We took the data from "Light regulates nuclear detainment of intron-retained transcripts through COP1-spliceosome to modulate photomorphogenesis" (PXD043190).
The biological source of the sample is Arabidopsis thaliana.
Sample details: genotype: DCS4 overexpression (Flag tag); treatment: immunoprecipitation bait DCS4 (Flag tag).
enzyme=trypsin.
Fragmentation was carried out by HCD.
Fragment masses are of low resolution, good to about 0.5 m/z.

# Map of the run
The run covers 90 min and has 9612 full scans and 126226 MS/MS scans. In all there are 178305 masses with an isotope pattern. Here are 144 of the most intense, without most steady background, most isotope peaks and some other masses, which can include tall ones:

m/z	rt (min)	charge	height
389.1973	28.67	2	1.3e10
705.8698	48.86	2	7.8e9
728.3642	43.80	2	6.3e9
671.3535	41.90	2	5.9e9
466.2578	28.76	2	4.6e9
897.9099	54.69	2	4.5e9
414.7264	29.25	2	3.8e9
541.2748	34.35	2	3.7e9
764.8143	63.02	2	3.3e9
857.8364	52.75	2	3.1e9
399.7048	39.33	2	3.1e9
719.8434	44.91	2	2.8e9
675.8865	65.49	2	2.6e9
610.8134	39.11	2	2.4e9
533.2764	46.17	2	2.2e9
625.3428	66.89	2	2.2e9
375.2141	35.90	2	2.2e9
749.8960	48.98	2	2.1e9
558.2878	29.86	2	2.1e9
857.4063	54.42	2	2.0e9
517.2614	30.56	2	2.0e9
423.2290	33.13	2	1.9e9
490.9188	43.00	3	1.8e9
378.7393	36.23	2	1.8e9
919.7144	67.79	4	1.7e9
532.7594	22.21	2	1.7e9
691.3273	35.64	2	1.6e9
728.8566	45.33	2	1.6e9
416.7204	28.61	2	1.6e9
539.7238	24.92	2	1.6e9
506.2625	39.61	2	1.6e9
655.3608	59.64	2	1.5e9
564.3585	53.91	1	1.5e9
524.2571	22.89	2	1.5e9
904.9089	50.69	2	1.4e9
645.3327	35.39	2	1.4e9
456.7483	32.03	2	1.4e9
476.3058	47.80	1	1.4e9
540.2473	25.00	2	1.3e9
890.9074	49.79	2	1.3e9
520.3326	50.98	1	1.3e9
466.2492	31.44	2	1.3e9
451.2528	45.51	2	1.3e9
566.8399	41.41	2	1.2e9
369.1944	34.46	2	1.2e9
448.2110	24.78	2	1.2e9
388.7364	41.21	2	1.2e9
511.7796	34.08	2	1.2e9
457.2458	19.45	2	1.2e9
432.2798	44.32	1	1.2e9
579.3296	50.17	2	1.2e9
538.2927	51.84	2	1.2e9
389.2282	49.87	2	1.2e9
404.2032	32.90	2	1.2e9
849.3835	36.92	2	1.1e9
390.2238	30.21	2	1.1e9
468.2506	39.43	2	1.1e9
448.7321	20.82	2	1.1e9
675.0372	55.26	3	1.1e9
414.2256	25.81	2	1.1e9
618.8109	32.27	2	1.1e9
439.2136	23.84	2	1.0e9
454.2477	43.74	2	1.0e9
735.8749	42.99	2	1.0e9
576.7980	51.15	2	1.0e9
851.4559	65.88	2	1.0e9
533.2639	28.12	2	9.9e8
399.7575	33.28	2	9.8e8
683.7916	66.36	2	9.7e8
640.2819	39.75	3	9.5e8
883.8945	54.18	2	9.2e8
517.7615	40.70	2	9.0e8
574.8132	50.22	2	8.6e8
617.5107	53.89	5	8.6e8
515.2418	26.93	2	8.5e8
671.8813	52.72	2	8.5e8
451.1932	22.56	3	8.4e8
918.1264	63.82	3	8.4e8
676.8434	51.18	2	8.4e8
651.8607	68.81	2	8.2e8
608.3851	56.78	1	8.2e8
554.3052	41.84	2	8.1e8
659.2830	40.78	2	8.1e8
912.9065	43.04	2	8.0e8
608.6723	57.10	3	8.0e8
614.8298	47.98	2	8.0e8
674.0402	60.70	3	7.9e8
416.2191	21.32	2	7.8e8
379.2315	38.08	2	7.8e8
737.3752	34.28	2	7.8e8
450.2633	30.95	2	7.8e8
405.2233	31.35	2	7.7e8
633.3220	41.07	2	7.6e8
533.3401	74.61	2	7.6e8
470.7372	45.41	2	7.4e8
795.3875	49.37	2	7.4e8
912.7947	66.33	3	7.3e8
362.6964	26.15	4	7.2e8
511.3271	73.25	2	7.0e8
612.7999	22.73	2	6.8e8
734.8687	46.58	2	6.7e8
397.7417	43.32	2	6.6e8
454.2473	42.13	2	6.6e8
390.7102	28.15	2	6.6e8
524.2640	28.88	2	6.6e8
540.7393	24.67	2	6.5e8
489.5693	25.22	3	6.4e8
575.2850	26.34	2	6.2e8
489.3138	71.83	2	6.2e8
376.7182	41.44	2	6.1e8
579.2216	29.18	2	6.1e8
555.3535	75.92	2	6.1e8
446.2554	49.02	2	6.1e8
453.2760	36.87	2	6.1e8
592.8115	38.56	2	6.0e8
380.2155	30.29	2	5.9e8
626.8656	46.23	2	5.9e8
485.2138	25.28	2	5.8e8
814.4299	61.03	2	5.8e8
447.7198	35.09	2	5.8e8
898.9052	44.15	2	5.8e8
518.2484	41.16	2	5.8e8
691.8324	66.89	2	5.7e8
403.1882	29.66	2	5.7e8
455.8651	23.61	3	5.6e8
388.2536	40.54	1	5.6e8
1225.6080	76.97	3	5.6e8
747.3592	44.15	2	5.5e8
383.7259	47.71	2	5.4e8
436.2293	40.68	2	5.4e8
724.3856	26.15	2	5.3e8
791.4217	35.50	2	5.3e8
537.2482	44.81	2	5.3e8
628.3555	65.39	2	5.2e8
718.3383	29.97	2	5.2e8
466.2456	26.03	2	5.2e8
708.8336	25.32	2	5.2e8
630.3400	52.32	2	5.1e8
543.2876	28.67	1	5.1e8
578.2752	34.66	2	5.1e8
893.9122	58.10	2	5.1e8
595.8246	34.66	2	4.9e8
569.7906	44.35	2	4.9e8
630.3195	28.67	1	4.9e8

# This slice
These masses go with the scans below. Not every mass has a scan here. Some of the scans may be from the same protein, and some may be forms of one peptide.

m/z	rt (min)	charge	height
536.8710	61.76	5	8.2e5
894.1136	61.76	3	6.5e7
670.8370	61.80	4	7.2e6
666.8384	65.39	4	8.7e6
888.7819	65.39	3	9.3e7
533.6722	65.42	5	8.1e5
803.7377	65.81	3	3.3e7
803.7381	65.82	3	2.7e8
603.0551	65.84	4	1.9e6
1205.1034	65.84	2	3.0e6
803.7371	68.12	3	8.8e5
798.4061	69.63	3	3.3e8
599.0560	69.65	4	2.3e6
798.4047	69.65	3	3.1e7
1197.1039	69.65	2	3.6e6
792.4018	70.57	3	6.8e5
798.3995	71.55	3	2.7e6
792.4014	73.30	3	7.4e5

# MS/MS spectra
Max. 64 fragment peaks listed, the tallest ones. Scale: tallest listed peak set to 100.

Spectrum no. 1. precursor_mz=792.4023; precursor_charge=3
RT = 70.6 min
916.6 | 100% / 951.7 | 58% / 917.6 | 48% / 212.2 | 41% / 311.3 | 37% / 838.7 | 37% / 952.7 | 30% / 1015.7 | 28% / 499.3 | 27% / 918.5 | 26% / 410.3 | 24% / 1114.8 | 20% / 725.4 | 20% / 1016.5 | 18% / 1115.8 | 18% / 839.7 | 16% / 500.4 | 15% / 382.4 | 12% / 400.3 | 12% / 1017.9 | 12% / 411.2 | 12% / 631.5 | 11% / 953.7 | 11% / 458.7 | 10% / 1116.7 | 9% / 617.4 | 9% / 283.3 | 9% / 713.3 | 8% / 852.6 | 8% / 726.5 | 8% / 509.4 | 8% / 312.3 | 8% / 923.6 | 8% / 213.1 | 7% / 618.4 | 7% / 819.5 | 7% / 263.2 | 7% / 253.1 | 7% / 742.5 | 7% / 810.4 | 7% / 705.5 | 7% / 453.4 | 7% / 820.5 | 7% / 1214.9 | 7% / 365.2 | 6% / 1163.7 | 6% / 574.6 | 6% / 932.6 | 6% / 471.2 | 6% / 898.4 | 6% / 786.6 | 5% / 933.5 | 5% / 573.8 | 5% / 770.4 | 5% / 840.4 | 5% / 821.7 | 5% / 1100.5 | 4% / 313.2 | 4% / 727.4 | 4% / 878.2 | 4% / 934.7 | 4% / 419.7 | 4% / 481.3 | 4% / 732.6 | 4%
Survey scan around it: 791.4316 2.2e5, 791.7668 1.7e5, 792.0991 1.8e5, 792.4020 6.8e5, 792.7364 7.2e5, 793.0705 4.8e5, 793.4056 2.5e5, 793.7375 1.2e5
Interpretation: HDFVPELIPNVVVPSDMD(-h2o)ELK
Chance of being right: 0.45
Not ruled out: HDFVPELIPNVVVPSDMDE(-h2o)LK (prob. 0.25); HDFVPELIPNVVVPSD(-h2o)MDELK (prob. 0.15)
Matched peaks under the best match:
916.6 | 100% "y8" / 951.7 | 58% "b8" / 917.6 | 48% "y8 13C" / 212.2 | 41% "n/a" / 311.3 | 37% "n/a" / 838.7 | 37% "b7" / 952.7 | 30% "b8 13C" / 1015.7 | 28% "y9" / 499.3 | 27% "b4" / 918.5 | 26% "n/a" / 410.3 | 24% "y7^2" / 1114.8 | 20% "y10" / 725.4 | 20% "b6" / 1016.5 | 18% "y9 13C" / 1115.8 | 18% "y10 13C" / 839.7 | 16% "b7 13C" / 500.4 | 15% "n/a" / 382.4 | 12% "n/a" / 400.3 | 12% "b3" / 1017.9 | 12% "n/a" / 411.2 | 12% "n/a" / 631.5 | 11% "b11^2" / 953.7 | 11% "n/a" / 458.7 | 10% "n/a" / 1116.7 | 9% "n/a" / 617.4 | 9% "y5" / 283.3 | 9% "n/a" / 713.3 | 8% "y13^2" / 852.6 | 8% "n/a" / 726.5 | 8% "b6 13C" / 509.4 | 8% "n/a" / 312.3 | 8% "n/a" / 923.6 | 8% "n/a" / 213.1 | 7% "n/a" / 618.4 | 7% "n/a" / 819.5 | 7% "y7" / 263.2 | 7% "n/a" / 253.1 | 7% "n/a" / 742.5 | 7% "n/a" / 810.4 | 7% "n/a" / 705.5 | 7% "n/a" / 453.4 | 7% "n/a" / 820.5 | 7% "n/a" / 1214.9 | 7% "n/a" / 365.2 | 6% "n/a" / 1163.7 | 6% "n/a" / 574.6 | 6% "n/a" / 932.6 | 6% "n/a" / 471.2 | 6% "n/a" / 898.4 | 6% "n/a" / 786.6 | 5% "n/a" / 933.5 | 5% "n/a" / 573.8 | 5% "n/a" / 770.4 | 5% "n/a" / 840.4 | 5% "n/a" / 821.7 | 5% "n/a" / 1100.5 | 4% "n/a" / 313.2 | 4% "n/a" / 727.4 | 4% "n/a" / 878.2 | 4% "n/a" / 934.7 | 4% "n/a" / 419.7 | 4% "n/a" / 481.3 | 4% "n/a" / 732.6 | 4% "y6"

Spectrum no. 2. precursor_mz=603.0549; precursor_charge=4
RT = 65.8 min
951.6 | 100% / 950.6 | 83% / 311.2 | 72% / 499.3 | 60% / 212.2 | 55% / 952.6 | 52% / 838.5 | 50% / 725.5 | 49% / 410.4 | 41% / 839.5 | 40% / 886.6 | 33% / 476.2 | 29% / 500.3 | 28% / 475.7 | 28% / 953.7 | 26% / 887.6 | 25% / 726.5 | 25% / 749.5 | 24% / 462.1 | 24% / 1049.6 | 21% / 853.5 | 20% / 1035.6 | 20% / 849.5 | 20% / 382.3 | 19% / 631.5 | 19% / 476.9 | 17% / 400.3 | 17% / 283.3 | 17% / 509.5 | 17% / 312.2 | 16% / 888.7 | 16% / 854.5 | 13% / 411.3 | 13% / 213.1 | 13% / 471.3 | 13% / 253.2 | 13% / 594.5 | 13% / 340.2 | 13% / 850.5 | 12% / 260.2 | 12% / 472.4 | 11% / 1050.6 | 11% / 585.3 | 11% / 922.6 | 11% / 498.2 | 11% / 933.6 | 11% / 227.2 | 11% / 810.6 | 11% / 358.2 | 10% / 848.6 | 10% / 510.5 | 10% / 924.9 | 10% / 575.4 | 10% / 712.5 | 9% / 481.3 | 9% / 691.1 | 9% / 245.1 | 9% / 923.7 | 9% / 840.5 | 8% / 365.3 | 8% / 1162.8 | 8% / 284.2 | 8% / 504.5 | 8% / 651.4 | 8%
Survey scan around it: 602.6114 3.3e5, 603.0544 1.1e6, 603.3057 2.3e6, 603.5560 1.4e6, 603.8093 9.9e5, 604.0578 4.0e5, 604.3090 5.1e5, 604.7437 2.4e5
Interpretation: HDFVPELIPNVVVPSDM(ox)DELK
Chance of being right: 0.99
Matched peaks:
951.6 | 100% "b8" / 950.6 | 83% "y8" / 311.2 | 72% "n/a" / 499.3 | 60% "b4" / 212.2 | 55% "n/a" / 952.6 | 52% "b8 13C" / 838.5 | 50% "b7" / 725.5 | 49% "b6" / 410.4 | 41% "n/a" / 839.5 | 40% "n/a" / 886.6 | 33% "n/a" / 476.2 | 29% "n/a" / 500.3 | 28% "n/a" / 475.7 | 28% "n/a" / 953.7 | 26% "n/a" / 887.6 | 25% "n/a" / 726.5 | 25% "b6 13C" / 749.5 | 24% "n/a" / 462.1 | 24% "n/a" / 1049.6 | 21% "y9" / 853.5 | 20% "y7" / 1035.6 | 20% "n/a" / 849.5 | 20% "n/a" / 382.3 | 19% "b3-H2O" / 631.5 | 19% "b11^2" / 476.9 | 17% "n/a" / 400.3 | 17% "b3" / 283.3 | 17% "n/a" / 509.5 | 17% "n/a" / 312.2 | 16% "n/a" / 888.7 | 16% "n/a" / 854.5 | 13% "y7 13C" / 411.3 | 13% "n/a" / 213.1 | 13% "n/a" / 471.3 | 13% "n/a" / 253.2 | 13% "b2" / 594.5 | 13% "n/a" / 340.2 | 13% "n/a" / 850.5 | 12% "n/a" / 260.2 | 12% "y2" / 472.4 | 11% "n/a" / 1050.6 | 11% "y9 13C" / 585.3 | 11% "n/a" / 922.6 | 11% "n/a" / 498.2 | 11% "n/a" / 933.6 | 11% "b8-H2O or y8-NH3" / 227.2 | 11% "n/a" / 810.6 | 11% "a7" / 358.2 | 10% "n/a" / 848.6 | 10% "n/a" / 510.5 | 10% "n/a" / 924.9 | 10% "n/a" / 575.4 | 10% "n/a" / 712.5 | 9% "n/a" / 481.3 | 9% "b4-H2O" / 691.1 | 9% "n/a" / 245.1 | 9% "n/a" / 923.7 | 9% "n/a" / 840.5 | 8% "n/a" / 365.3 | 8% "n/a" / 1162.8 | 8% "b10" / 284.2 | 8% "n/a" / 504.5 | 8% "y4" / 651.4 | 8% "y5"

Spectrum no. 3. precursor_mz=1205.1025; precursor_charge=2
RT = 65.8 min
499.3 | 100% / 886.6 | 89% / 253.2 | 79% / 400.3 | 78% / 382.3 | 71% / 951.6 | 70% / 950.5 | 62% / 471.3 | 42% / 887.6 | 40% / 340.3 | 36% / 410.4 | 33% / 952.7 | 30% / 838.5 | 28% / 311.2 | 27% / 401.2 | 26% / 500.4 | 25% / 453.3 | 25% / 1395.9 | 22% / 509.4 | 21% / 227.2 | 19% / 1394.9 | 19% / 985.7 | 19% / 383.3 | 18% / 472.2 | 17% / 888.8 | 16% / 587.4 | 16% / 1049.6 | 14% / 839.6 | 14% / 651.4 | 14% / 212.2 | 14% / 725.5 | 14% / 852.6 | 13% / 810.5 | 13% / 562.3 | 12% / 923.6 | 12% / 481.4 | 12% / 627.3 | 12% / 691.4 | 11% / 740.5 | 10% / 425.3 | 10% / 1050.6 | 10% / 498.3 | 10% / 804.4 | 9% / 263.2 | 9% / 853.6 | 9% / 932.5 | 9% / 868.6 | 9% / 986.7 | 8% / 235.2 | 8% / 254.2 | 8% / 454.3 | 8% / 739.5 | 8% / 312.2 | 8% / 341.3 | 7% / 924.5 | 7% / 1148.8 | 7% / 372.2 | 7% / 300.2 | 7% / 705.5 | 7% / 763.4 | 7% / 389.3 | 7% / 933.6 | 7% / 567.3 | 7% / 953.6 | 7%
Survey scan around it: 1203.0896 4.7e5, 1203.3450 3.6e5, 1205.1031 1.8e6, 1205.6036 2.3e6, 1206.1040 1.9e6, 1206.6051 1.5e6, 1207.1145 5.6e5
Same neutral mass as scan 2, in a different charge state and at about the same time. Shared peaks include that scan's b3, b4, b6, b7, b8, y5, y8 and y9.
Interpretation: HDFVPELIPNVVVPSDM(ox)DELK
Chance of being right: 0.99
Matched peaks:
499.3 | 100% "b4" / 886.6 | 89% "n/a" / 253.2 | 79% "b2" / 400.3 | 78% "b3" / 382.3 | 71% "b3-H2O" / 951.6 | 70% "b8" / 950.5 | 62% "y8" / 471.3 | 42% "a4" / 887.6 | 40% "n/a" / 340.3 | 36% "n/a" / 410.4 | 33% "n/a" / 952.7 | 30% "b8 13C" / 838.5 | 28% "b7" / 311.2 | 27% "n/a" / 401.2 | 26% "b3 13C" / 500.4 | 25% "b4 13C" / 453.3 | 25% "n/a" / 1395.9 | 22% "n/a" / 509.4 | 21% "n/a" / 227.2 | 19% "n/a" / 1394.9 | 19% "n/a" / 985.7 | 19% "n/a" / 383.3 | 18% "b3-H2O 13C" / 472.2 | 17% "n/a" / 888.8 | 16% "n/a" / 587.4 | 16% "n/a" / 1049.6 | 14% "y9" / 839.6 | 14% "b7 13C" / 651.4 | 14% "y5" / 212.2 | 14% "n/a" / 725.5 | 14% "b6" / 852.6 | 13% "n/a" / 810.5 | 13% "a7" / 562.3 | 12% "n/a" / 923.6 | 12% "a8" / 481.4 | 12% "b4-H2O" / 627.3 | 12% "n/a" / 691.4 | 11% "n/a" / 740.5 | 10% "n/a" / 425.3 | 10% "n/a" / 1050.6 | 10% "y9 13C" / 498.3 | 10% "n/a" / 804.4 | 9% "n/a" / 263.2 | 9% "n/a" / 853.6 | 9% "n/a" / 932.5 | 9% "y8-H2O" / 868.6 | 9% "n/a" / 986.7 | 8% "n/a" / 235.2 | 8% "b2-H2O" / 254.2 | 8% "n/a" / 454.3 | 8% "n/a" / 739.5 | 8% "n/a" / 312.2 | 8% "n/a" / 341.3 | 7% "n/a" / 924.5 | 7% "n/a" / 1148.8 | 7% "y10" / 372.2 | 7% "a3" / 300.2 | 7% "n/a" / 705.5 | 7% "n/a" / 763.4 | 7% "n/a" / 389.3 | 7% "y3" / 933.6 | 7% "n/a" / 567.3 | 7% "n/a" / 953.6 | 7% "n/a"

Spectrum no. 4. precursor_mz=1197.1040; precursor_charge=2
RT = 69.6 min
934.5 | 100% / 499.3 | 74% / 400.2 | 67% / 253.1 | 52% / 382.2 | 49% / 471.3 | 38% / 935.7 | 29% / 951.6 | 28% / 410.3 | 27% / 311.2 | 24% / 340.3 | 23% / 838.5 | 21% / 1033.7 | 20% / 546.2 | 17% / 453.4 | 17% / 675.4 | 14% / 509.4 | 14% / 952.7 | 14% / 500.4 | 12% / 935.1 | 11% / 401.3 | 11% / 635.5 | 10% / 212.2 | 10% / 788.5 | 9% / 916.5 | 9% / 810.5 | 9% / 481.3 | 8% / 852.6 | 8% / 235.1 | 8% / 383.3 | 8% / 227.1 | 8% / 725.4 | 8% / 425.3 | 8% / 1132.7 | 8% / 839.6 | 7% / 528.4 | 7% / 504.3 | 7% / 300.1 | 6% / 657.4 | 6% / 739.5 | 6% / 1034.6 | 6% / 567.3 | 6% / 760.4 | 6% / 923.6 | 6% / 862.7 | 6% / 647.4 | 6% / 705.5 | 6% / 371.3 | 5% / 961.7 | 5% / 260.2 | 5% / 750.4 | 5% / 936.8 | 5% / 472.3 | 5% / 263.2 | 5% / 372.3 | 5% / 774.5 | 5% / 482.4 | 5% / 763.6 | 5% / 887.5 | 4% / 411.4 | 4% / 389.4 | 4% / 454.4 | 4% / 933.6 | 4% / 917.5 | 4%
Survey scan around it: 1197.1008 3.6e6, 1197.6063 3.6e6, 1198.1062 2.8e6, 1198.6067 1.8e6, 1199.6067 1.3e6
Against scan 3, the neutral mass is about 16.00 Da lighter. Shared peaks include scan 3's b2, b3, b4, b6, b7, b8 and y3. Moved by the same mass: that scan's y5 to 635.5, y8 to 934.5, y9 to 1033.7, y10 to 1132.7.
Interpretation: HDFVPELIPNVVVPSDMDELK
Chance of being right: 0.99
Matched peaks:
934.5 | 100% "y8" / 499.3 | 74% "b4" / 400.2 | 67% "b3" / 253.1 | 52% "b2" / 382.2 | 49% "b3-H2O" / 471.3 | 38% "a4" / 935.7 | 29% "n/a" / 951.6 | 28% "b8" / 410.3 | 27% "n/a" / 311.2 | 24% "n/a" / 340.3 | 23% "n/a" / 838.5 | 21% "b7" / 1033.7 | 20% "y9" / 546.2 | 17% "n/a" / 453.4 | 17% "n/a" / 675.4 | 14% "n/a" / 509.4 | 14% "n/a" / 952.7 | 14% "b8 13C" / 500.4 | 12% "b4 13C" / 935.1 | 11% "n/a" / 401.3 | 11% "b3 13C" / 635.5 | 10% "y5" / 212.2 | 10% "n/a" / 788.5 | 9% "n/a" / 916.5 | 9% "y8-H2O" / 810.5 | 9% "a7" / 481.3 | 8% "b4-H2O" / 852.6 | 8% "n/a" / 235.1 | 8% "b2-H2O" / 383.3 | 8% "b3-H2O 13C" / 227.1 | 8% "n/a" / 725.4 | 8% "b6" / 425.3 | 8% "n/a" / 1132.7 | 8% "y10" / 839.6 | 7% "b7 13C" / 528.4 | 7% "n/a" / 504.3 | 7% "y4" / 300.1 | 6% "n/a" / 657.4 | 6% "n/a" / 739.5 | 6% "n/a" / 1034.6 | 6% "y9 13C" / 567.3 | 6% "n/a" / 760.4 | 6% "n/a" / 923.6 | 6% "a8" / 862.7 | 6% "n/a" / 647.4 | 6% "n/a" / 705.5 | 6% "n/a" / 371.3 | 5% "y3-H2O" / 961.7 | 5% "n/a" / 260.2 | 5% "y2" / 750.4 | 5% "y6" / 936.8 | 5% "n/a" / 472.3 | 5% "n/a" / 263.2 | 5% "n/a" / 372.3 | 5% "n/a" / 774.5 | 5% "n/a" / 482.4 | 5% "n/a" / 763.6 | 5% "n/a" / 887.5 | 4% "n/a" / 411.4 | 4% "n/a" / 389.4 | 4% "y3" / 454.4 | 4% "n/a" / 933.6 | 4% "b8-H2O" / 917.5 | 4% "n/a"

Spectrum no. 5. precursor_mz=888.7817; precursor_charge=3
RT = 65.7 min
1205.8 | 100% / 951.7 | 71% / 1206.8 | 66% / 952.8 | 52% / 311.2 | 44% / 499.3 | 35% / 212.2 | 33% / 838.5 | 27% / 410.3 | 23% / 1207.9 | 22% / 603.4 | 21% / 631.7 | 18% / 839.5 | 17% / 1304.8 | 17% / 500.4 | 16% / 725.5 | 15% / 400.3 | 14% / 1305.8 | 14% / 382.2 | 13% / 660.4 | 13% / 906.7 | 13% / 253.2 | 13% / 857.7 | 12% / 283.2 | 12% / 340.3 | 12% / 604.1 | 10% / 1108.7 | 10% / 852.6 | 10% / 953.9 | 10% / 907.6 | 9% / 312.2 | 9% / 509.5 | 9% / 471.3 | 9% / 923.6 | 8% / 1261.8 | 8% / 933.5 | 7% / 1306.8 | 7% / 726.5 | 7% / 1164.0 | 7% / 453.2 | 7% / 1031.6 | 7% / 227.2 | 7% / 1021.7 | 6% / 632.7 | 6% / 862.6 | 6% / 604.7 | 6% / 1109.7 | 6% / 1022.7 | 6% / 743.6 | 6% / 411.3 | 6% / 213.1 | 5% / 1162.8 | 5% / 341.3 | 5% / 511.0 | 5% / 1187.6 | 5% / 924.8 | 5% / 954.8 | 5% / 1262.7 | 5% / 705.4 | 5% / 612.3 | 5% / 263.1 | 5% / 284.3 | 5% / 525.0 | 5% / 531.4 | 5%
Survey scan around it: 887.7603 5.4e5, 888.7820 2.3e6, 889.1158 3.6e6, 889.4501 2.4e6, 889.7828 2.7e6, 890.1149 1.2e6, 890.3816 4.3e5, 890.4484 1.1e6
Relative to scan 4, this peptide measures about 271.13 Da heavier. Recurring here: that scan's b2, b3, b4, b6, b7 and b8. Moved by the same mass: scan 4's y2 to 531.4 (y4 here), y3 to 660.4 (y5 here), y5 to 906.7 (y7 here), y6 to 1021.7 (y8 here), y8 to 1205.8 (y10 here).
Interpretation: HDFVPELIPNVVVPSDMDELKDR
Chance of being right: 0.99
Matched peaks:
1205.8 | 100% "y10" / 951.7 | 71% "b8" / 1206.8 | 66% "n/a" / 952.8 | 52% "b8 13C" / 311.2 | 44% "n/a" / 499.3 | 35% "b4" / 212.2 | 33% "n/a" / 838.5 | 27% "b7" / 410.3 | 23% "n/a" / 1207.9 | 22% "n/a" / 603.4 | 21% "y10^2" / 631.7 | 18% "b11^2" / 839.5 | 17% "b7 13C" / 1304.8 | 17% "y11" / 500.4 | 16% "b4 13C" / 725.5 | 15% "b6" / 400.3 | 14% "b3" / 1305.8 | 14% "y11 13C" / 382.2 | 13% "b3-H2O" / 660.4 | 13% "y5" / 906.7 | 13% "y7" / 253.2 | 13% "b2" / 857.7 | 12% "y15^2" / 283.2 | 12% "n/a" / 340.3 | 12% "n/a" / 604.1 | 10% "n/a" / 1108.7 | 10% "y9" / 852.6 | 10% "n/a" / 953.9 | 10% "n/a" / 907.6 | 9% "y7 13C" / 312.2 | 9% "n/a" / 509.5 | 9% "n/a" / 471.3 | 9% "n/a" / 923.6 | 8% "a8" / 1261.8 | 8% "b11" / 933.5 | 7% "b8-H2O" / 1306.8 | 7% "n/a" / 726.5 | 7% "b6 13C" / 1164.0 | 7% "n/a" / 453.2 | 7% "n/a" / 1031.6 | 7% "n/a" / 227.2 | 7% "n/a" / 1021.7 | 6% "y8" / 632.7 | 6% "n/a" / 862.6 | 6% "n/a" / 604.7 | 6% "n/a" / 1109.7 | 6% "y9 13C" / 1022.7 | 6% "n/a" / 743.6 | 6% "n/a" / 411.3 | 6% "n/a" / 213.1 | 5% "n/a" / 1162.8 | 5% "b10" / 341.3 | 5% "n/a" / 511.0 | 5% "n/a" / 1187.6 | 5% "y10-H2O" / 924.8 | 5% "n/a" / 954.8 | 5% "n/a" / 1262.7 | 5% "b11 13C" / 705.4 | 5% "n/a" / 612.3 | 5% "n/a" / 263.1 | 5% "n/a" / 284.3 | 5% "n/a" / 525.0 | 5% "b9^2" / 531.4 | 5% "y4"

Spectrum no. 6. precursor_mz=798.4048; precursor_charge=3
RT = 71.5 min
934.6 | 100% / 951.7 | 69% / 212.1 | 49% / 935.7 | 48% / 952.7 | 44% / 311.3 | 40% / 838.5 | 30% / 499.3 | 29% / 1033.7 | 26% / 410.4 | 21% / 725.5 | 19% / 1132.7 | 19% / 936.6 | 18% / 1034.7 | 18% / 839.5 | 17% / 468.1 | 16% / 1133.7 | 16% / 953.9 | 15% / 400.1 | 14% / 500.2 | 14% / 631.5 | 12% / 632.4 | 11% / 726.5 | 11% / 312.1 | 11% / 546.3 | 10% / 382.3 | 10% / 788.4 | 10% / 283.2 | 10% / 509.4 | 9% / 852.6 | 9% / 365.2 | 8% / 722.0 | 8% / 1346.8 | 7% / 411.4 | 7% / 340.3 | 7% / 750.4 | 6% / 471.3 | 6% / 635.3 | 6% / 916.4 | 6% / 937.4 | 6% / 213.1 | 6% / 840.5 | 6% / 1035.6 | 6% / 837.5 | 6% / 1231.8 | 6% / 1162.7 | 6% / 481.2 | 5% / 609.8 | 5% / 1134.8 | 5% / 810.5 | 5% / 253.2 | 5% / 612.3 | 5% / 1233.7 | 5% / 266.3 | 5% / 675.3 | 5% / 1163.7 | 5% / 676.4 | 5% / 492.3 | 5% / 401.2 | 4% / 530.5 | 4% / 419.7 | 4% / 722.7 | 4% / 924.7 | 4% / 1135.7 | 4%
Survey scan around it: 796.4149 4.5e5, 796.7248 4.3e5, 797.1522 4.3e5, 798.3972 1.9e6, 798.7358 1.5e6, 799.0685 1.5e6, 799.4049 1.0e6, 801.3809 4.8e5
The same neutral mass as scan 4, at another charge, but 2 min later. Shared peaks include scan 4's b6, b7, b8, y5, y6, y8, y9 and y10.
Interpretation: HDFVPELIPNVVVPSDMDELK
Chance of being right: 0.99
Matched peaks:
934.6 | 100% "y8" / 951.7 | 69% "b8" / 212.1 | 49% "n/a" / 935.7 | 48% "y8 13C" / 952.7 | 44% "b8 13C" / 311.3 | 40% "n/a" / 838.5 | 30% "b7" / 499.3 | 29% "b4" / 1033.7 | 26% "y9" / 410.4 | 21% "n/a" / 725.5 | 19% "b6" / 1132.7 | 19% "y10" / 936.6 | 18% "n/a" / 1034.7 | 18% "y9 13C" / 839.5 | 17% "b7 13C" / 468.1 | 16% "y8^2" / 1133.7 | 16% "y10 13C" / 953.9 | 15% "n/a" / 400.1 | 14% "b3" / 500.2 | 14% "n/a" / 631.5 | 12% "b11^2" / 632.4 | 11% "n/a" / 726.5 | 11% "b6 13C" / 312.1 | 11% "n/a" / 546.3 | 10% "n/a" / 382.3 | 10% "b3-H2O" / 788.4 | 10% "n/a" / 283.2 | 10% "n/a" / 509.4 | 9% "n/a" / 852.6 | 9% "n/a" / 365.2 | 8% "n/a" / 722.0 | 8% "n/a" / 1346.8 | 7% "n/a" / 411.4 | 7% "n/a" / 340.3 | 7% "n/a" / 750.4 | 6% "y6" / 471.3 | 6% "n/a" / 635.3 | 6% "y5" / 916.4 | 6% "y8-H2O" / 937.4 | 6% "n/a" / 213.1 | 6% "n/a" / 840.5 | 6% "n/a" / 1035.6 | 6% "n/a" / 837.5 | 6% "y7" / 1231.8 | 6% "y11" / 1162.7 | 6% "b10" / 481.2 | 5% "b4-H2O" / 609.8 | 5% "n/a" / 1134.8 | 5% "n/a" / 810.5 | 5% "a7" / 253.2 | 5% "b2" / 612.3 | 5% "n/a" / 1233.7 | 5% "n/a" / 266.3 | 5% "n/a" / 675.3 | 5% "n/a" / 1163.7 | 5% "b10 13C" / 676.4 | 5% "n/a" / 492.3 | 5% "n/a" / 401.2 | 4% "b3 13C" / 530.5 | 4% "n/a" / 419.7 | 4% "n/a" / 722.7 | 4% "n/a" / 924.7 | 4% "n/a" / 1135.7 | 4% "n/a"

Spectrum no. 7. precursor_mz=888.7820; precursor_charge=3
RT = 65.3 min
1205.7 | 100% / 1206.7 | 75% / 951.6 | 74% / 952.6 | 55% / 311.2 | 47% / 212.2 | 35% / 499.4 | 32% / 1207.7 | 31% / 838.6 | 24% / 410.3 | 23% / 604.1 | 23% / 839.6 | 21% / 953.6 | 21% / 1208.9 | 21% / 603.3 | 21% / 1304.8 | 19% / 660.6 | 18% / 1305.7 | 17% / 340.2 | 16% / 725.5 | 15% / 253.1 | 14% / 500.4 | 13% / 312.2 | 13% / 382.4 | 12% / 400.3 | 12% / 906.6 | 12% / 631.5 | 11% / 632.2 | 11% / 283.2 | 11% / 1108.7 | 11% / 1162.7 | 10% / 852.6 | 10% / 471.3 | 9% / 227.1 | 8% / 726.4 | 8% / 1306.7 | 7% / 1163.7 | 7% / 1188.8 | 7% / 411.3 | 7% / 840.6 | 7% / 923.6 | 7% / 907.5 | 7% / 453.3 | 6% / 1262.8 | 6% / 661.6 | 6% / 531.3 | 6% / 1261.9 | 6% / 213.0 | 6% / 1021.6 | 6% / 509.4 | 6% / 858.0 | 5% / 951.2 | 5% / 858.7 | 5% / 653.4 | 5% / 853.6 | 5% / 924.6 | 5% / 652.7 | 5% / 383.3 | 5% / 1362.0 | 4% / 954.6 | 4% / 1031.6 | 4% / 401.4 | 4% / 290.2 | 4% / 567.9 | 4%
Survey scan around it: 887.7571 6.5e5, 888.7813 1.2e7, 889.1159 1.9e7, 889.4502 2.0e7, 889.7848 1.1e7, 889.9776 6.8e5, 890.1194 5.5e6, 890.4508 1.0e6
Same precursor as scan 5 and at about the same time. Shared peaks include scan 5's y4, y5, y7, y8, y9, y10, y10^2 and y11.
Interpretation: HDFVPELIPNVVVPSDMDELKDR
Chance of being right: 0.99
Matched peaks:
1205.7 | 100% "y10" / 1206.7 | 75% "n/a" / 951.6 | 74% "b8" / 952.6 | 55% "b8 13C" / 311.2 | 47% "n/a" / 212.2 | 35% "n/a" / 499.4 | 32% "b4" / 1207.7 | 31% "n/a" / 838.6 | 24% "b7" / 410.3 | 23% "n/a" / 604.1 | 23% "n/a" / 839.6 | 21% "n/a" / 953.6 | 21% "n/a" / 1208.9 | 21% "n/a" / 603.3 | 21% "y10^2" / 1304.8 | 19% "y11" / 660.6 | 18% "y5" / 1305.7 | 17% "y11 13C" / 340.2 | 16% "n/a" / 725.5 | 15% "b6" / 253.1 | 14% "b2" / 500.4 | 13% "b4 13C" / 312.2 | 13% "n/a" / 382.4 | 12% "b3-H2O" / 400.3 | 12% "b3" / 906.6 | 12% "y7" / 631.5 | 11% "b11^2" / 632.2 | 11% "n/a" / 283.2 | 11% "n/a" / 1108.7 | 11% "y9" / 1162.7 | 10% "b10" / 852.6 | 10% "n/a" / 471.3 | 9% "a4" / 227.1 | 8% "n/a" / 726.4 | 8% "b6 13C" / 1306.7 | 7% "n/a" / 1163.7 | 7% "b10 13C" / 1188.8 | 7% "n/a" / 411.3 | 7% "n/a" / 840.6 | 7% "n/a" / 923.6 | 7% "a8" / 907.5 | 7% "y7 13C" / 453.3 | 6% "n/a" / 1262.8 | 6% "n/a" / 661.6 | 6% "y5 13C" / 531.3 | 6% "y4" / 1261.9 | 6% "b11" / 213.0 | 6% "n/a" / 1021.6 | 6% "y8" / 509.4 | 6% "n/a" / 858.0 | 5% "n/a" / 951.2 | 5% "n/a" / 858.7 | 5% "n/a" / 653.4 | 5% "n/a" / 853.6 | 5% "n/a" / 924.6 | 5% "n/a" / 652.7 | 5% "n/a" / 383.3 | 5% "b3-H2O 13C" / 1362.0 | 4% "n/a" / 954.6 | 4% "n/a" / 1031.6 | 4% "n/a" / 401.4 | 4% "n/a" / 290.2 | 4% "y2" / 567.9 | 4% "n/a"

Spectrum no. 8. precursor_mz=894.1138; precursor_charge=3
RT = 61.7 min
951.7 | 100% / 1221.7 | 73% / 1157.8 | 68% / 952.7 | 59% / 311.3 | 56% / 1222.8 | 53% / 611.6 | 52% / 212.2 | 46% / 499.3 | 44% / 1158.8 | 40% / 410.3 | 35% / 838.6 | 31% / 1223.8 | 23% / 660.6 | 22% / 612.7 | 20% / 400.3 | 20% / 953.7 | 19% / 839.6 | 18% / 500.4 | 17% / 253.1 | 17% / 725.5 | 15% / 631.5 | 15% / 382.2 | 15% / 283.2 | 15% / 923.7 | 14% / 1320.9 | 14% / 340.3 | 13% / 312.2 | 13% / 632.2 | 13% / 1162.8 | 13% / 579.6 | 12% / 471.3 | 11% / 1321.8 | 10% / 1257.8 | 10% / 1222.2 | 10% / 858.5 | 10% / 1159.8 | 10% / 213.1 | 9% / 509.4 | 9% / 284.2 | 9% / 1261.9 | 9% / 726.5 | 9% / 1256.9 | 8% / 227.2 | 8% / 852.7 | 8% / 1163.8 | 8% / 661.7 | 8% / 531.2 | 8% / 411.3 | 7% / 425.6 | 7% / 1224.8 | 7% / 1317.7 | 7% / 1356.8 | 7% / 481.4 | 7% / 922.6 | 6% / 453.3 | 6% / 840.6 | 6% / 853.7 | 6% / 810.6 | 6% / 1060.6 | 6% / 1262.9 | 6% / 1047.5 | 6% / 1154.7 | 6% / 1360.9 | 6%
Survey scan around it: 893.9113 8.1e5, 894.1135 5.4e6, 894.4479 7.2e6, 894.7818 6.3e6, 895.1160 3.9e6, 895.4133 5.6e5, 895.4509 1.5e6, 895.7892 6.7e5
Against scan 7, this peptide measures about 16.00 Da heavier. Recurring here: that scan's b4, b6, b7, b8, b10, b11, b11^2 and y5. Shifted by that mass, divided by the ion's charge: that scan's y7 to 922.6, y10 to 1221.7, y10^2 to 611.6, y11 to 1320.9.
Interpretation: HDFVPELIPNVVVPSDM(ox)DELKDR
Chance of being right: 0.99
Matched peaks:
951.7 | 100% "b8" / 1221.7 | 73% "y10" / 1157.8 | 68% "n/a" / 952.7 | 59% "b8 13C" / 311.3 | 56% "n/a" / 1222.8 | 53% "n/a" / 611.6 | 52% "y10^2" / 212.2 | 46% "n/a" / 499.3 | 44% "b4" / 1158.8 | 40% "n/a" / 410.3 | 35% "n/a" / 838.6 | 31% "b7" / 1223.8 | 23% "n/a" / 660.6 | 22% "y5" / 612.7 | 20% "n/a" / 400.3 | 20% "b3" / 953.7 | 19% "n/a" / 839.6 | 18% "b7 13C" / 500.4 | 17% "b4 13C" / 253.1 | 17% "b2" / 725.5 | 15% "b6" / 631.5 | 15% "b11^2" / 382.2 | 15% "b3-H2O" / 283.2 | 15% "n/a" / 923.7 | 14% "a8" / 1320.9 | 14% "y11" / 340.3 | 13% "n/a" / 312.2 | 13% "n/a" / 632.2 | 13% "n/a" / 1162.8 | 13% "b10" / 579.6 | 12% "n/a" / 471.3 | 11% "a4" / 1321.8 | 10% "y11 13C" / 1257.8 | 10% "n/a" / 1222.2 | 10% "n/a" / 858.5 | 10% "n/a" / 1159.8 | 10% "n/a" / 213.1 | 9% "n/a" / 509.4 | 9% "n/a" / 284.2 | 9% "n/a" / 1261.9 | 9% "b11" / 726.5 | 9% "b6 13C" / 1256.9 | 8% "n/a" / 227.2 | 8% "n/a" / 852.7 | 8% "n/a" / 1163.8 | 8% "b10 13C" / 661.7 | 8% "y5 13C" / 531.2 | 8% "n/a" / 411.3 | 7% "n/a" / 425.6 | 7% "n/a" / 1224.8 | 7% "n/a" / 1317.7 | 7% "n/a" / 1356.8 | 7% "n/a" / 481.4 | 7% "b4-H2O" / 922.6 | 6% "y7" / 453.3 | 6% "n/a" / 840.6 | 6% "n/a" / 853.7 | 6% "n/a" / 810.6 | 6% "n/a" / 1060.6 | 6% "n/a" / 1262.9 | 6% "b11 13C" / 1047.5 | 6% "n/a" / 1154.7 | 6% "n/a" / 1360.9 | 6% "b12"

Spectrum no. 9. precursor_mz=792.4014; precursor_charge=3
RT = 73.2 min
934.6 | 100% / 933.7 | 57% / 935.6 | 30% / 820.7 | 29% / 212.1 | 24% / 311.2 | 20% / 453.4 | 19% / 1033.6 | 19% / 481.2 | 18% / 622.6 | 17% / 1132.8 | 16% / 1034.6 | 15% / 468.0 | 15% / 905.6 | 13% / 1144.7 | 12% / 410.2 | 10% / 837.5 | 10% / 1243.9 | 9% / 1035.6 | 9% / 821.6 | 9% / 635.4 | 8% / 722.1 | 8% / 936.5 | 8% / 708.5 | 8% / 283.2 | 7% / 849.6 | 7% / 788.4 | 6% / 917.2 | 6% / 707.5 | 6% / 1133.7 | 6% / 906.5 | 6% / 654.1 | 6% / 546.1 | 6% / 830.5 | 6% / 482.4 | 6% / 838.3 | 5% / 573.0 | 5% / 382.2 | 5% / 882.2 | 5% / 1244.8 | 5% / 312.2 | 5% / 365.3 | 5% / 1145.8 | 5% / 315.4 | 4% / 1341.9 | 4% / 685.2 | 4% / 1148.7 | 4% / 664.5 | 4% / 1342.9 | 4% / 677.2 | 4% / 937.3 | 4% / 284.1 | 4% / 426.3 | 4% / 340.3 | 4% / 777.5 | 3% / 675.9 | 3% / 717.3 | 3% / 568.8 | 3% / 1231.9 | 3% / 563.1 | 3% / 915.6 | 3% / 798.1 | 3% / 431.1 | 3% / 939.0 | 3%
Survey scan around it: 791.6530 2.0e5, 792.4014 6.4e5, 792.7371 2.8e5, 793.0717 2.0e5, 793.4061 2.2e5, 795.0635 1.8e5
Against scan 6, this peptide measures about 18.01 Da lighter. The peaks in common include that scan's y5, y7, y8, y8^2, y9, y10 and y11. Shifted by that mass: scan 6's b3 to 382.2, b6 to 707.5, b7 to 820.7, b8 to 933.7, b10 to 1144.7.
Interpretation: HD(-h2o)FVPELIPNVVVPSDMDELK
Chance of being right: 0.60
Not ruled out: HDFVPE(-h2o)LIPNVVVPSDMDELK (prob. 0.20)
Matched peaks under the best match:
934.6 | 100% "y8" / 933.7 | 57% "b8" / 935.6 | 30% "y8 13C" / 820.7 | 29% "b7" / 212.1 | 24% "n/a" / 311.2 | 20% "n/a" / 453.4 | 19% "a4" / 1033.6 | 19% "y9" / 481.2 | 18% "n/a" / 622.6 | 17% "b11^2" / 1132.8 | 16% "y10" / 1034.6 | 15% "y9 13C" / 468.0 | 15% "y8^2" / 905.6 | 13% "a8" / 1144.7 | 12% "b10" / 410.2 | 10% "n/a" / 837.5 | 10% "y7" / 1243.9 | 9% "b11" / 1035.6 | 9% "n/a" / 821.6 | 9% "b7 13C" / 635.4 | 8% "y5" / 722.1 | 8% "n/a" / 936.5 | 8% "n/a" / 708.5 | 8% "n/a" / 283.2 | 7% "n/a" / 849.6 | 7% "n/a" / 788.4 | 6% "n/a" / 917.2 | 6% "n/a" / 707.5 | 6% "b6" / 1133.7 | 6% "y10 13C" / 906.5 | 6% "n/a" / 654.1 | 6% "n/a" / 546.1 | 6% "n/a" / 830.5 | 6% "n/a" / 482.4 | 6% "n/a" / 838.3 | 5% "y7 13C" / 573.0 | 5% "b10^2" / 382.2 | 5% "b3" / 882.2 | 5% "n/a" / 1244.8 | 5% "b11 13C" / 312.2 | 5% "n/a" / 365.3 | 5% "n/a" / 1145.8 | 5% "b10 13C" / 315.4 | 4% "n/a" / 1341.9 | 4% "n/a" / 685.2 | 4% "n/a" / 1148.7 | 4% "n/a" / 664.5 | 4% "n/a" / 1342.9 | 4% "n/a" / 677.2 | 4% "n/a" / 937.3 | 4% "n/a" / 284.1 | 4% "n/a" / 426.3 | 4% "n/a" / 340.3 | 4% "n/a" / 777.5 | 3% "n/a" / 675.9 | 3% "n/a" / 717.3 | 3% "n/a" / 568.8 | 3% "n/a" / 1231.9 | 3% "y11" / 563.1 | 3% "n/a" / 915.6 | 3% "b8-H2O" / 798.1 | 3% "n/a" / 431.1 | 3% "n/a" / 939.0 | 3% "n/a"

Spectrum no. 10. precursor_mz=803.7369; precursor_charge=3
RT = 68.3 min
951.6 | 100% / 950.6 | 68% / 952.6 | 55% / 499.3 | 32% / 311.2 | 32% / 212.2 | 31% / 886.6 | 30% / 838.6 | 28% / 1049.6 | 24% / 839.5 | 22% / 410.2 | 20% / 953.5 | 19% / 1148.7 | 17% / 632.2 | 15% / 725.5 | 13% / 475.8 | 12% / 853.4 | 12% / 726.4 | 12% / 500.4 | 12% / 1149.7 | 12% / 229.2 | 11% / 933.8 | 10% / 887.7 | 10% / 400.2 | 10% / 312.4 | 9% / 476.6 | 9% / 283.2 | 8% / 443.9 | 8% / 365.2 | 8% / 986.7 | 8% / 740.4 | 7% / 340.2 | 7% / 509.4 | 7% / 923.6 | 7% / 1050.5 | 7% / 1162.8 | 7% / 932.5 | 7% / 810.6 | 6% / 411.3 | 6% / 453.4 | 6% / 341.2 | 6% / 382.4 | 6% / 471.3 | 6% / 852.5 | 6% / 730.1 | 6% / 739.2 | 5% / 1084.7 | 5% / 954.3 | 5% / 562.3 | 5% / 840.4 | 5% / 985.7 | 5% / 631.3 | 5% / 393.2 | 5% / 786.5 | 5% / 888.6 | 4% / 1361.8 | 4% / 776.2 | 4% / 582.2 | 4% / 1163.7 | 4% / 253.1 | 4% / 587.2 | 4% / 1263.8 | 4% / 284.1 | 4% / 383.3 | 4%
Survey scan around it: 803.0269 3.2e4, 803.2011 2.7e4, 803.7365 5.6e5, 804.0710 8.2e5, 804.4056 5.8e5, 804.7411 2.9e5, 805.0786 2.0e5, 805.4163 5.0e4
Same neutral mass as scan 3, in a different charge state, but 2 min later. Recurring here: scan 3's b3, b4, b6, b7, b8, y8, y9 and y10.
Interpretation: HDFVPELIPNVVVPSDM(ox)DELK
Chance of being right: 0.99
Matched peaks:
951.6 | 100% "b8" / 950.6 | 68% "y8" / 952.6 | 55% "b8 13C" / 499.3 | 32% "b4" / 311.2 | 32% "n/a" / 212.2 | 31% "n/a" / 886.6 | 30% "n/a" / 838.6 | 28% "b7" / 1049.6 | 24% "y9" / 839.5 | 22% "n/a" / 410.2 | 20% "n/a" / 953.5 | 19% "n/a" / 1148.7 | 17% "y10" / 632.2 | 15% "n/a" / 725.5 | 13% "b6" / 475.8 | 12% "y8^2" / 853.4 | 12% "y7" / 726.4 | 12% "n/a" / 500.4 | 12% "b4 13C" / 1149.7 | 12% "y10 13C" / 229.2 | 11% "n/a" / 933.8 | 10% "n/a" / 887.7 | 10% "n/a" / 400.2 | 10% "b3" / 312.4 | 9% "n/a" / 476.6 | 9% "n/a" / 283.2 | 8% "n/a" / 443.9 | 8% "n/a" / 365.2 | 8% "n/a" / 986.7 | 8% "n/a" / 740.4 | 7% "n/a" / 340.2 | 7% "n/a" / 509.4 | 7% "n/a" / 923.6 | 7% "a8" / 1050.5 | 7% "y9 13C" / 1162.8 | 7% "b10" / 932.5 | 7% "y8-H2O" / 810.6 | 6% "n/a" / 411.3 | 6% "n/a" / 453.4 | 6% "n/a" / 341.2 | 6% "n/a" / 382.4 | 6% "n/a" / 471.3 | 6% "n/a" / 852.5 | 6% "n/a" / 730.1 | 6% "y13^2" / 739.2 | 5% "n/a" / 1084.7 | 5% "n/a" / 954.3 | 5% "n/a" / 562.3 | 5% "n/a" / 840.4 | 5% "n/a" / 985.7 | 5% "n/a" / 631.3 | 5% "n/a" / 393.2 | 5% "n/a" / 786.5 | 5% "y14^2" / 888.6 | 4% "n/a" / 1361.8 | 4% "y12" / 776.2 | 4% "n/a" / 582.2 | 4% "n/a" / 1163.7 | 4% "b10 13C" / 253.1 | 4% "n/a" / 587.2 | 4% "n/a" / 1263.8 | 4% "n/a" / 284.1 | 4% "n/a" / 383.3 | 4% "n/a"

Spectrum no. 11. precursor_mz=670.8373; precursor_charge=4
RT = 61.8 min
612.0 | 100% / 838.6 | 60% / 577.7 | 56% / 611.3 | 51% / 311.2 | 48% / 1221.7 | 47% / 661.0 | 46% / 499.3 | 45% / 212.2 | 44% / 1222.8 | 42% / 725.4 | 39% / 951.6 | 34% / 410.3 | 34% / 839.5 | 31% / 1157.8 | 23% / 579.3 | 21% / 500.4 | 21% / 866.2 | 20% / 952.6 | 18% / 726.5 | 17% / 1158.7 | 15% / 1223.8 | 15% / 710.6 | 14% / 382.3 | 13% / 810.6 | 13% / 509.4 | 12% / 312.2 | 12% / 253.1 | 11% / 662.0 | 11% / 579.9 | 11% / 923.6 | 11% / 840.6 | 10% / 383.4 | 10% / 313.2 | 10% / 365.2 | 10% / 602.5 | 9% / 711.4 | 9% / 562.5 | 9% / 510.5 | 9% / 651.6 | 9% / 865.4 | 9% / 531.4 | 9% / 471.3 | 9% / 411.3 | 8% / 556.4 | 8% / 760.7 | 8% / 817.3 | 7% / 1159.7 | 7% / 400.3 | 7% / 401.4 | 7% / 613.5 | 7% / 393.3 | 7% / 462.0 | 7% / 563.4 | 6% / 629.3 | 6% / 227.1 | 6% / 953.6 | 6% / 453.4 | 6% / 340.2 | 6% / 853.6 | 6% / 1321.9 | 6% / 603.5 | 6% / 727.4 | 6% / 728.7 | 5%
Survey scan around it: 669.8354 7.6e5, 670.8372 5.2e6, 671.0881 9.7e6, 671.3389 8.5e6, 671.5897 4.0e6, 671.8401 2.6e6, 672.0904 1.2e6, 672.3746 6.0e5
The same neutral mass as scan 8, in a different charge state and at about the same time. The peaks in common include scan 8's b2, b3, b4, b6, b7, b8, y10 and y10^2.
Interpretation: HDFVPELIPNVVVPSDM(ox)DELKDR
Chance of being right: 0.99
Matched peaks:
612.0 | 100% "n/a" / 838.6 | 60% "b7" / 577.7 | 56% "y15^3" / 611.3 | 51% "y10^2" / 311.2 | 48% "n/a" / 1221.7 | 47% "y10" / 661.0 | 46% "y11^2" / 499.3 | 45% "b4" / 212.2 | 44% "n/a" / 1222.8 | 42% "y10 13C" / 725.4 | 39% "b6" / 951.6 | 34% "b8" / 410.3 | 34% "n/a" / 839.5 | 31% "b7 13C" / 1157.8 | 23% "n/a" / 579.3 | 21% "n/a" / 500.4 | 21% "n/a" / 866.2 | 20% "n/a" / 952.6 | 18% "b8 13C" / 726.5 | 17% "b6 13C" / 1158.7 | 15% "n/a" / 1223.8 | 15% "n/a" / 710.6 | 14% "y12^2" / 382.3 | 13% "b3-H2O" / 810.6 | 13% "n/a" / 509.4 | 12% "n/a" / 312.2 | 12% "n/a" / 253.1 | 11% "b2" / 662.0 | 11% "n/a" / 579.9 | 11% "n/a" / 923.6 | 11% "a8" / 840.6 | 10% "n/a" / 383.4 | 10% "n/a" / 313.2 | 10% "n/a" / 365.2 | 10% "n/a" / 602.5 | 9% "n/a" / 711.4 | 9% "n/a" / 562.5 | 9% "n/a" / 510.5 | 9% "n/a" / 651.6 | 9% "n/a" / 865.4 | 9% "y15^2" / 531.4 | 9% "y4" / 471.3 | 9% "a4" / 411.3 | 8% "n/a" / 556.4 | 8% "n/a" / 760.7 | 8% "n/a" / 817.3 | 7% "y14^2" / 1159.7 | 7% "n/a" / 400.3 | 7% "b3" / 401.4 | 7% "n/a" / 613.5 | 7% "n/a" / 393.3 | 7% "n/a" / 462.0 | 7% "y7^2" / 563.4 | 6% "n/a" / 629.3 | 6% "n/a" / 227.1 | 6% "n/a" / 953.6 | 6% "n/a" / 453.4 | 6% "n/a" / 340.2 | 6% "n/a" / 853.6 | 6% "n/a" / 1321.9 | 6% "n/a" / 603.5 | 6% "n/a" / 727.4 | 6% "n/a" / 728.7 | 5% "n/a"

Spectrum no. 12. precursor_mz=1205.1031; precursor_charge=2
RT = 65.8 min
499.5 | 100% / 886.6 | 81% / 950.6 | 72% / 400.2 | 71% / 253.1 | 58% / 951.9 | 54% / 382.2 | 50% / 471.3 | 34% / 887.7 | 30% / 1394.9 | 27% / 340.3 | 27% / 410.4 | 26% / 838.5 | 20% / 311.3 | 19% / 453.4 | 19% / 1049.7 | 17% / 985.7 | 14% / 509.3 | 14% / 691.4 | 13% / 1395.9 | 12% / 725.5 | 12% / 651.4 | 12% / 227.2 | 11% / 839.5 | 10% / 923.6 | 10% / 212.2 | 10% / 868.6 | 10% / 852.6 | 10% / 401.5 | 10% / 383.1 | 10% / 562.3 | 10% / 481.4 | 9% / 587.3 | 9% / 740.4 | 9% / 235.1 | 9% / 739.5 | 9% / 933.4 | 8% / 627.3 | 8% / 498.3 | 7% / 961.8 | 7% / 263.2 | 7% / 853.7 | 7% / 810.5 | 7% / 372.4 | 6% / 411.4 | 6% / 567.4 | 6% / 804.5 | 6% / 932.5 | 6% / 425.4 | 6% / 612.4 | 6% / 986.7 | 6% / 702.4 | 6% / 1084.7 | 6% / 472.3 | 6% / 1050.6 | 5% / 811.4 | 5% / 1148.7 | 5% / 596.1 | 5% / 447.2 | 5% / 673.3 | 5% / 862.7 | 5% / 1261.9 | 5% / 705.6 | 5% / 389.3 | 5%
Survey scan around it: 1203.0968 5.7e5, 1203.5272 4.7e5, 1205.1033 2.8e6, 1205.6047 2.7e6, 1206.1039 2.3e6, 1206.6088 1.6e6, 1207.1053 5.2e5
The same neutral mass as scan 2, in a different charge state and at about the same time. Recurring here: scan 2's b3, b4, b6, b7, b8, y5, y8 and y9.
Interpretation: HDFVPELIPNVVVPSDM(ox)DELK
Chance of being right: 0.99
Matched peaks:
499.5 | 100% "b4" / 886.6 | 81% "n/a" / 950.6 | 72% "y8" / 400.2 | 71% "b3" / 253.1 | 58% "b2" / 951.9 | 54% "b8" / 382.2 | 50% "b3-H2O" / 471.3 | 34% "a4" / 887.7 | 30% "n/a" / 1394.9 | 27% "n/a" / 340.3 | 27% "n/a" / 410.4 | 26% "n/a" / 838.5 | 20% "b7" / 311.3 | 19% "n/a" / 453.4 | 19% "n/a" / 1049.7 | 17% "y9" / 985.7 | 14% "n/a" / 509.3 | 14% "n/a" / 691.4 | 13% "n/a" / 1395.9 | 12% "n/a" / 725.5 | 12% "b6" / 651.4 | 12% "y5" / 227.2 | 11% "n/a" / 839.5 | 10% "b7 13C" / 923.6 | 10% "a8" / 212.2 | 10% "n/a" / 868.6 | 10% "n/a" / 852.6 | 10% "n/a" / 401.5 | 10% "n/a" / 383.1 | 10% "b3-H2O 13C" / 562.3 | 10% "n/a" / 481.4 | 9% "b4-H2O" / 587.3 | 9% "n/a" / 740.4 | 9% "n/a" / 235.1 | 9% "b2-H2O" / 739.5 | 9% "n/a" / 933.4 | 8% "y8-NH3 or b8-H2O" / 627.3 | 8% "n/a" / 498.3 | 7% "n/a" / 961.8 | 7% "n/a" / 263.2 | 7% "n/a" / 853.7 | 7% "n/a" / 810.5 | 7% "a7" / 372.4 | 6% "n/a" / 411.4 | 6% "n/a" / 567.4 | 6% "n/a" / 804.5 | 6% "n/a" / 932.5 | 6% "y8-H2O" / 425.4 | 6% "n/a" / 612.4 | 6% "n/a" / 986.7 | 6% "n/a" / 702.4 | 6% "n/a" / 1084.7 | 6% "n/a" / 472.3 | 6% "n/a" / 1050.6 | 5% "y9 13C" / 811.4 | 5% "n/a" / 1148.7 | 5% "y10" / 596.1 | 5% "n/a" / 447.2 | 5% "n/a" / 673.3 | 5% "n/a" / 862.7 | 5% "n/a" / 1261.9 | 5% "b11" / 705.6 | 5% "n/a" / 389.3 | 5% "y3"

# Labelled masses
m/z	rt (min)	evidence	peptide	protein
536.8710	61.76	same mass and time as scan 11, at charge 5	HDFVPELIPNVVVPSDM(ox)DELKDR	At4g01020
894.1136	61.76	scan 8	HDFVPELIPNVVVPSDM(ox)DELKDR	At4g01020
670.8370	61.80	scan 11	HDFVPELIPNVVVPSDM(ox)DELKDR	At4g01020
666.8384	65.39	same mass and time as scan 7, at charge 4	HDFVPELIPNVVVPSDMDELKDR	At4g01020
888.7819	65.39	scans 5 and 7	HDFVPELIPNVVVPSDMDELKDR	At4g01020
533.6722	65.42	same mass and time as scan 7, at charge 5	HDFVPELIPNVVVPSDMDELKDR	At4g01020
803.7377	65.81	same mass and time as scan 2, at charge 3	HDFVPELIPNVVVPSDM(ox)DELK	At4g01020
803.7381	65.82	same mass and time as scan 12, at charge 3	HDFVPELIPNVVVPSDM(ox)DELK	At4g01020
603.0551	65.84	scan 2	HDFVPELIPNVVVPSDM(ox)DELK	At4g01020
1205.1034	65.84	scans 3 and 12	HDFVPELIPNVVVPSDM(ox)DELK	At4g01020
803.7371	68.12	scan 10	HDFVPELIPNVVVPSDM(ox)DELK	At4g01020
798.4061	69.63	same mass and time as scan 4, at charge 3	HDFVPELIPNVVVPSDMDELK	At4g01020
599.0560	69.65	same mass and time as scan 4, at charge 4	HDFVPELIPNVVVPSDMDELK	At4g01020
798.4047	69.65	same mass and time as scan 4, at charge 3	HDFVPELIPNVVVPSDMDELK	At4g01020
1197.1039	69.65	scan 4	HDFVPELIPNVVVPSDMDELK	At4g01020
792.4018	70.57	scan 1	HDFVPELIPNVVVPSDMD(-h2o)ELK (site uncertain)	At4g01020
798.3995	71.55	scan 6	HDFVPELIPNVVVPSDMDELK	At4g01020
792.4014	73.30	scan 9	HD(-h2o)FVPELIPNVVVPSDMDELK (uncertain)	At4g01020, if the peptide is right

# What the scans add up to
- Scans 1, 2, 3, 4, 5, 6, 7, 8, 10, 11 and 12: 2 peptides of ATP-dependent RNA helicase DEAH11, chloroplastic (At4g01020, P0CE10). These scans cover residues 156-178 of its 1787 residues. Scan 9 may belong here too.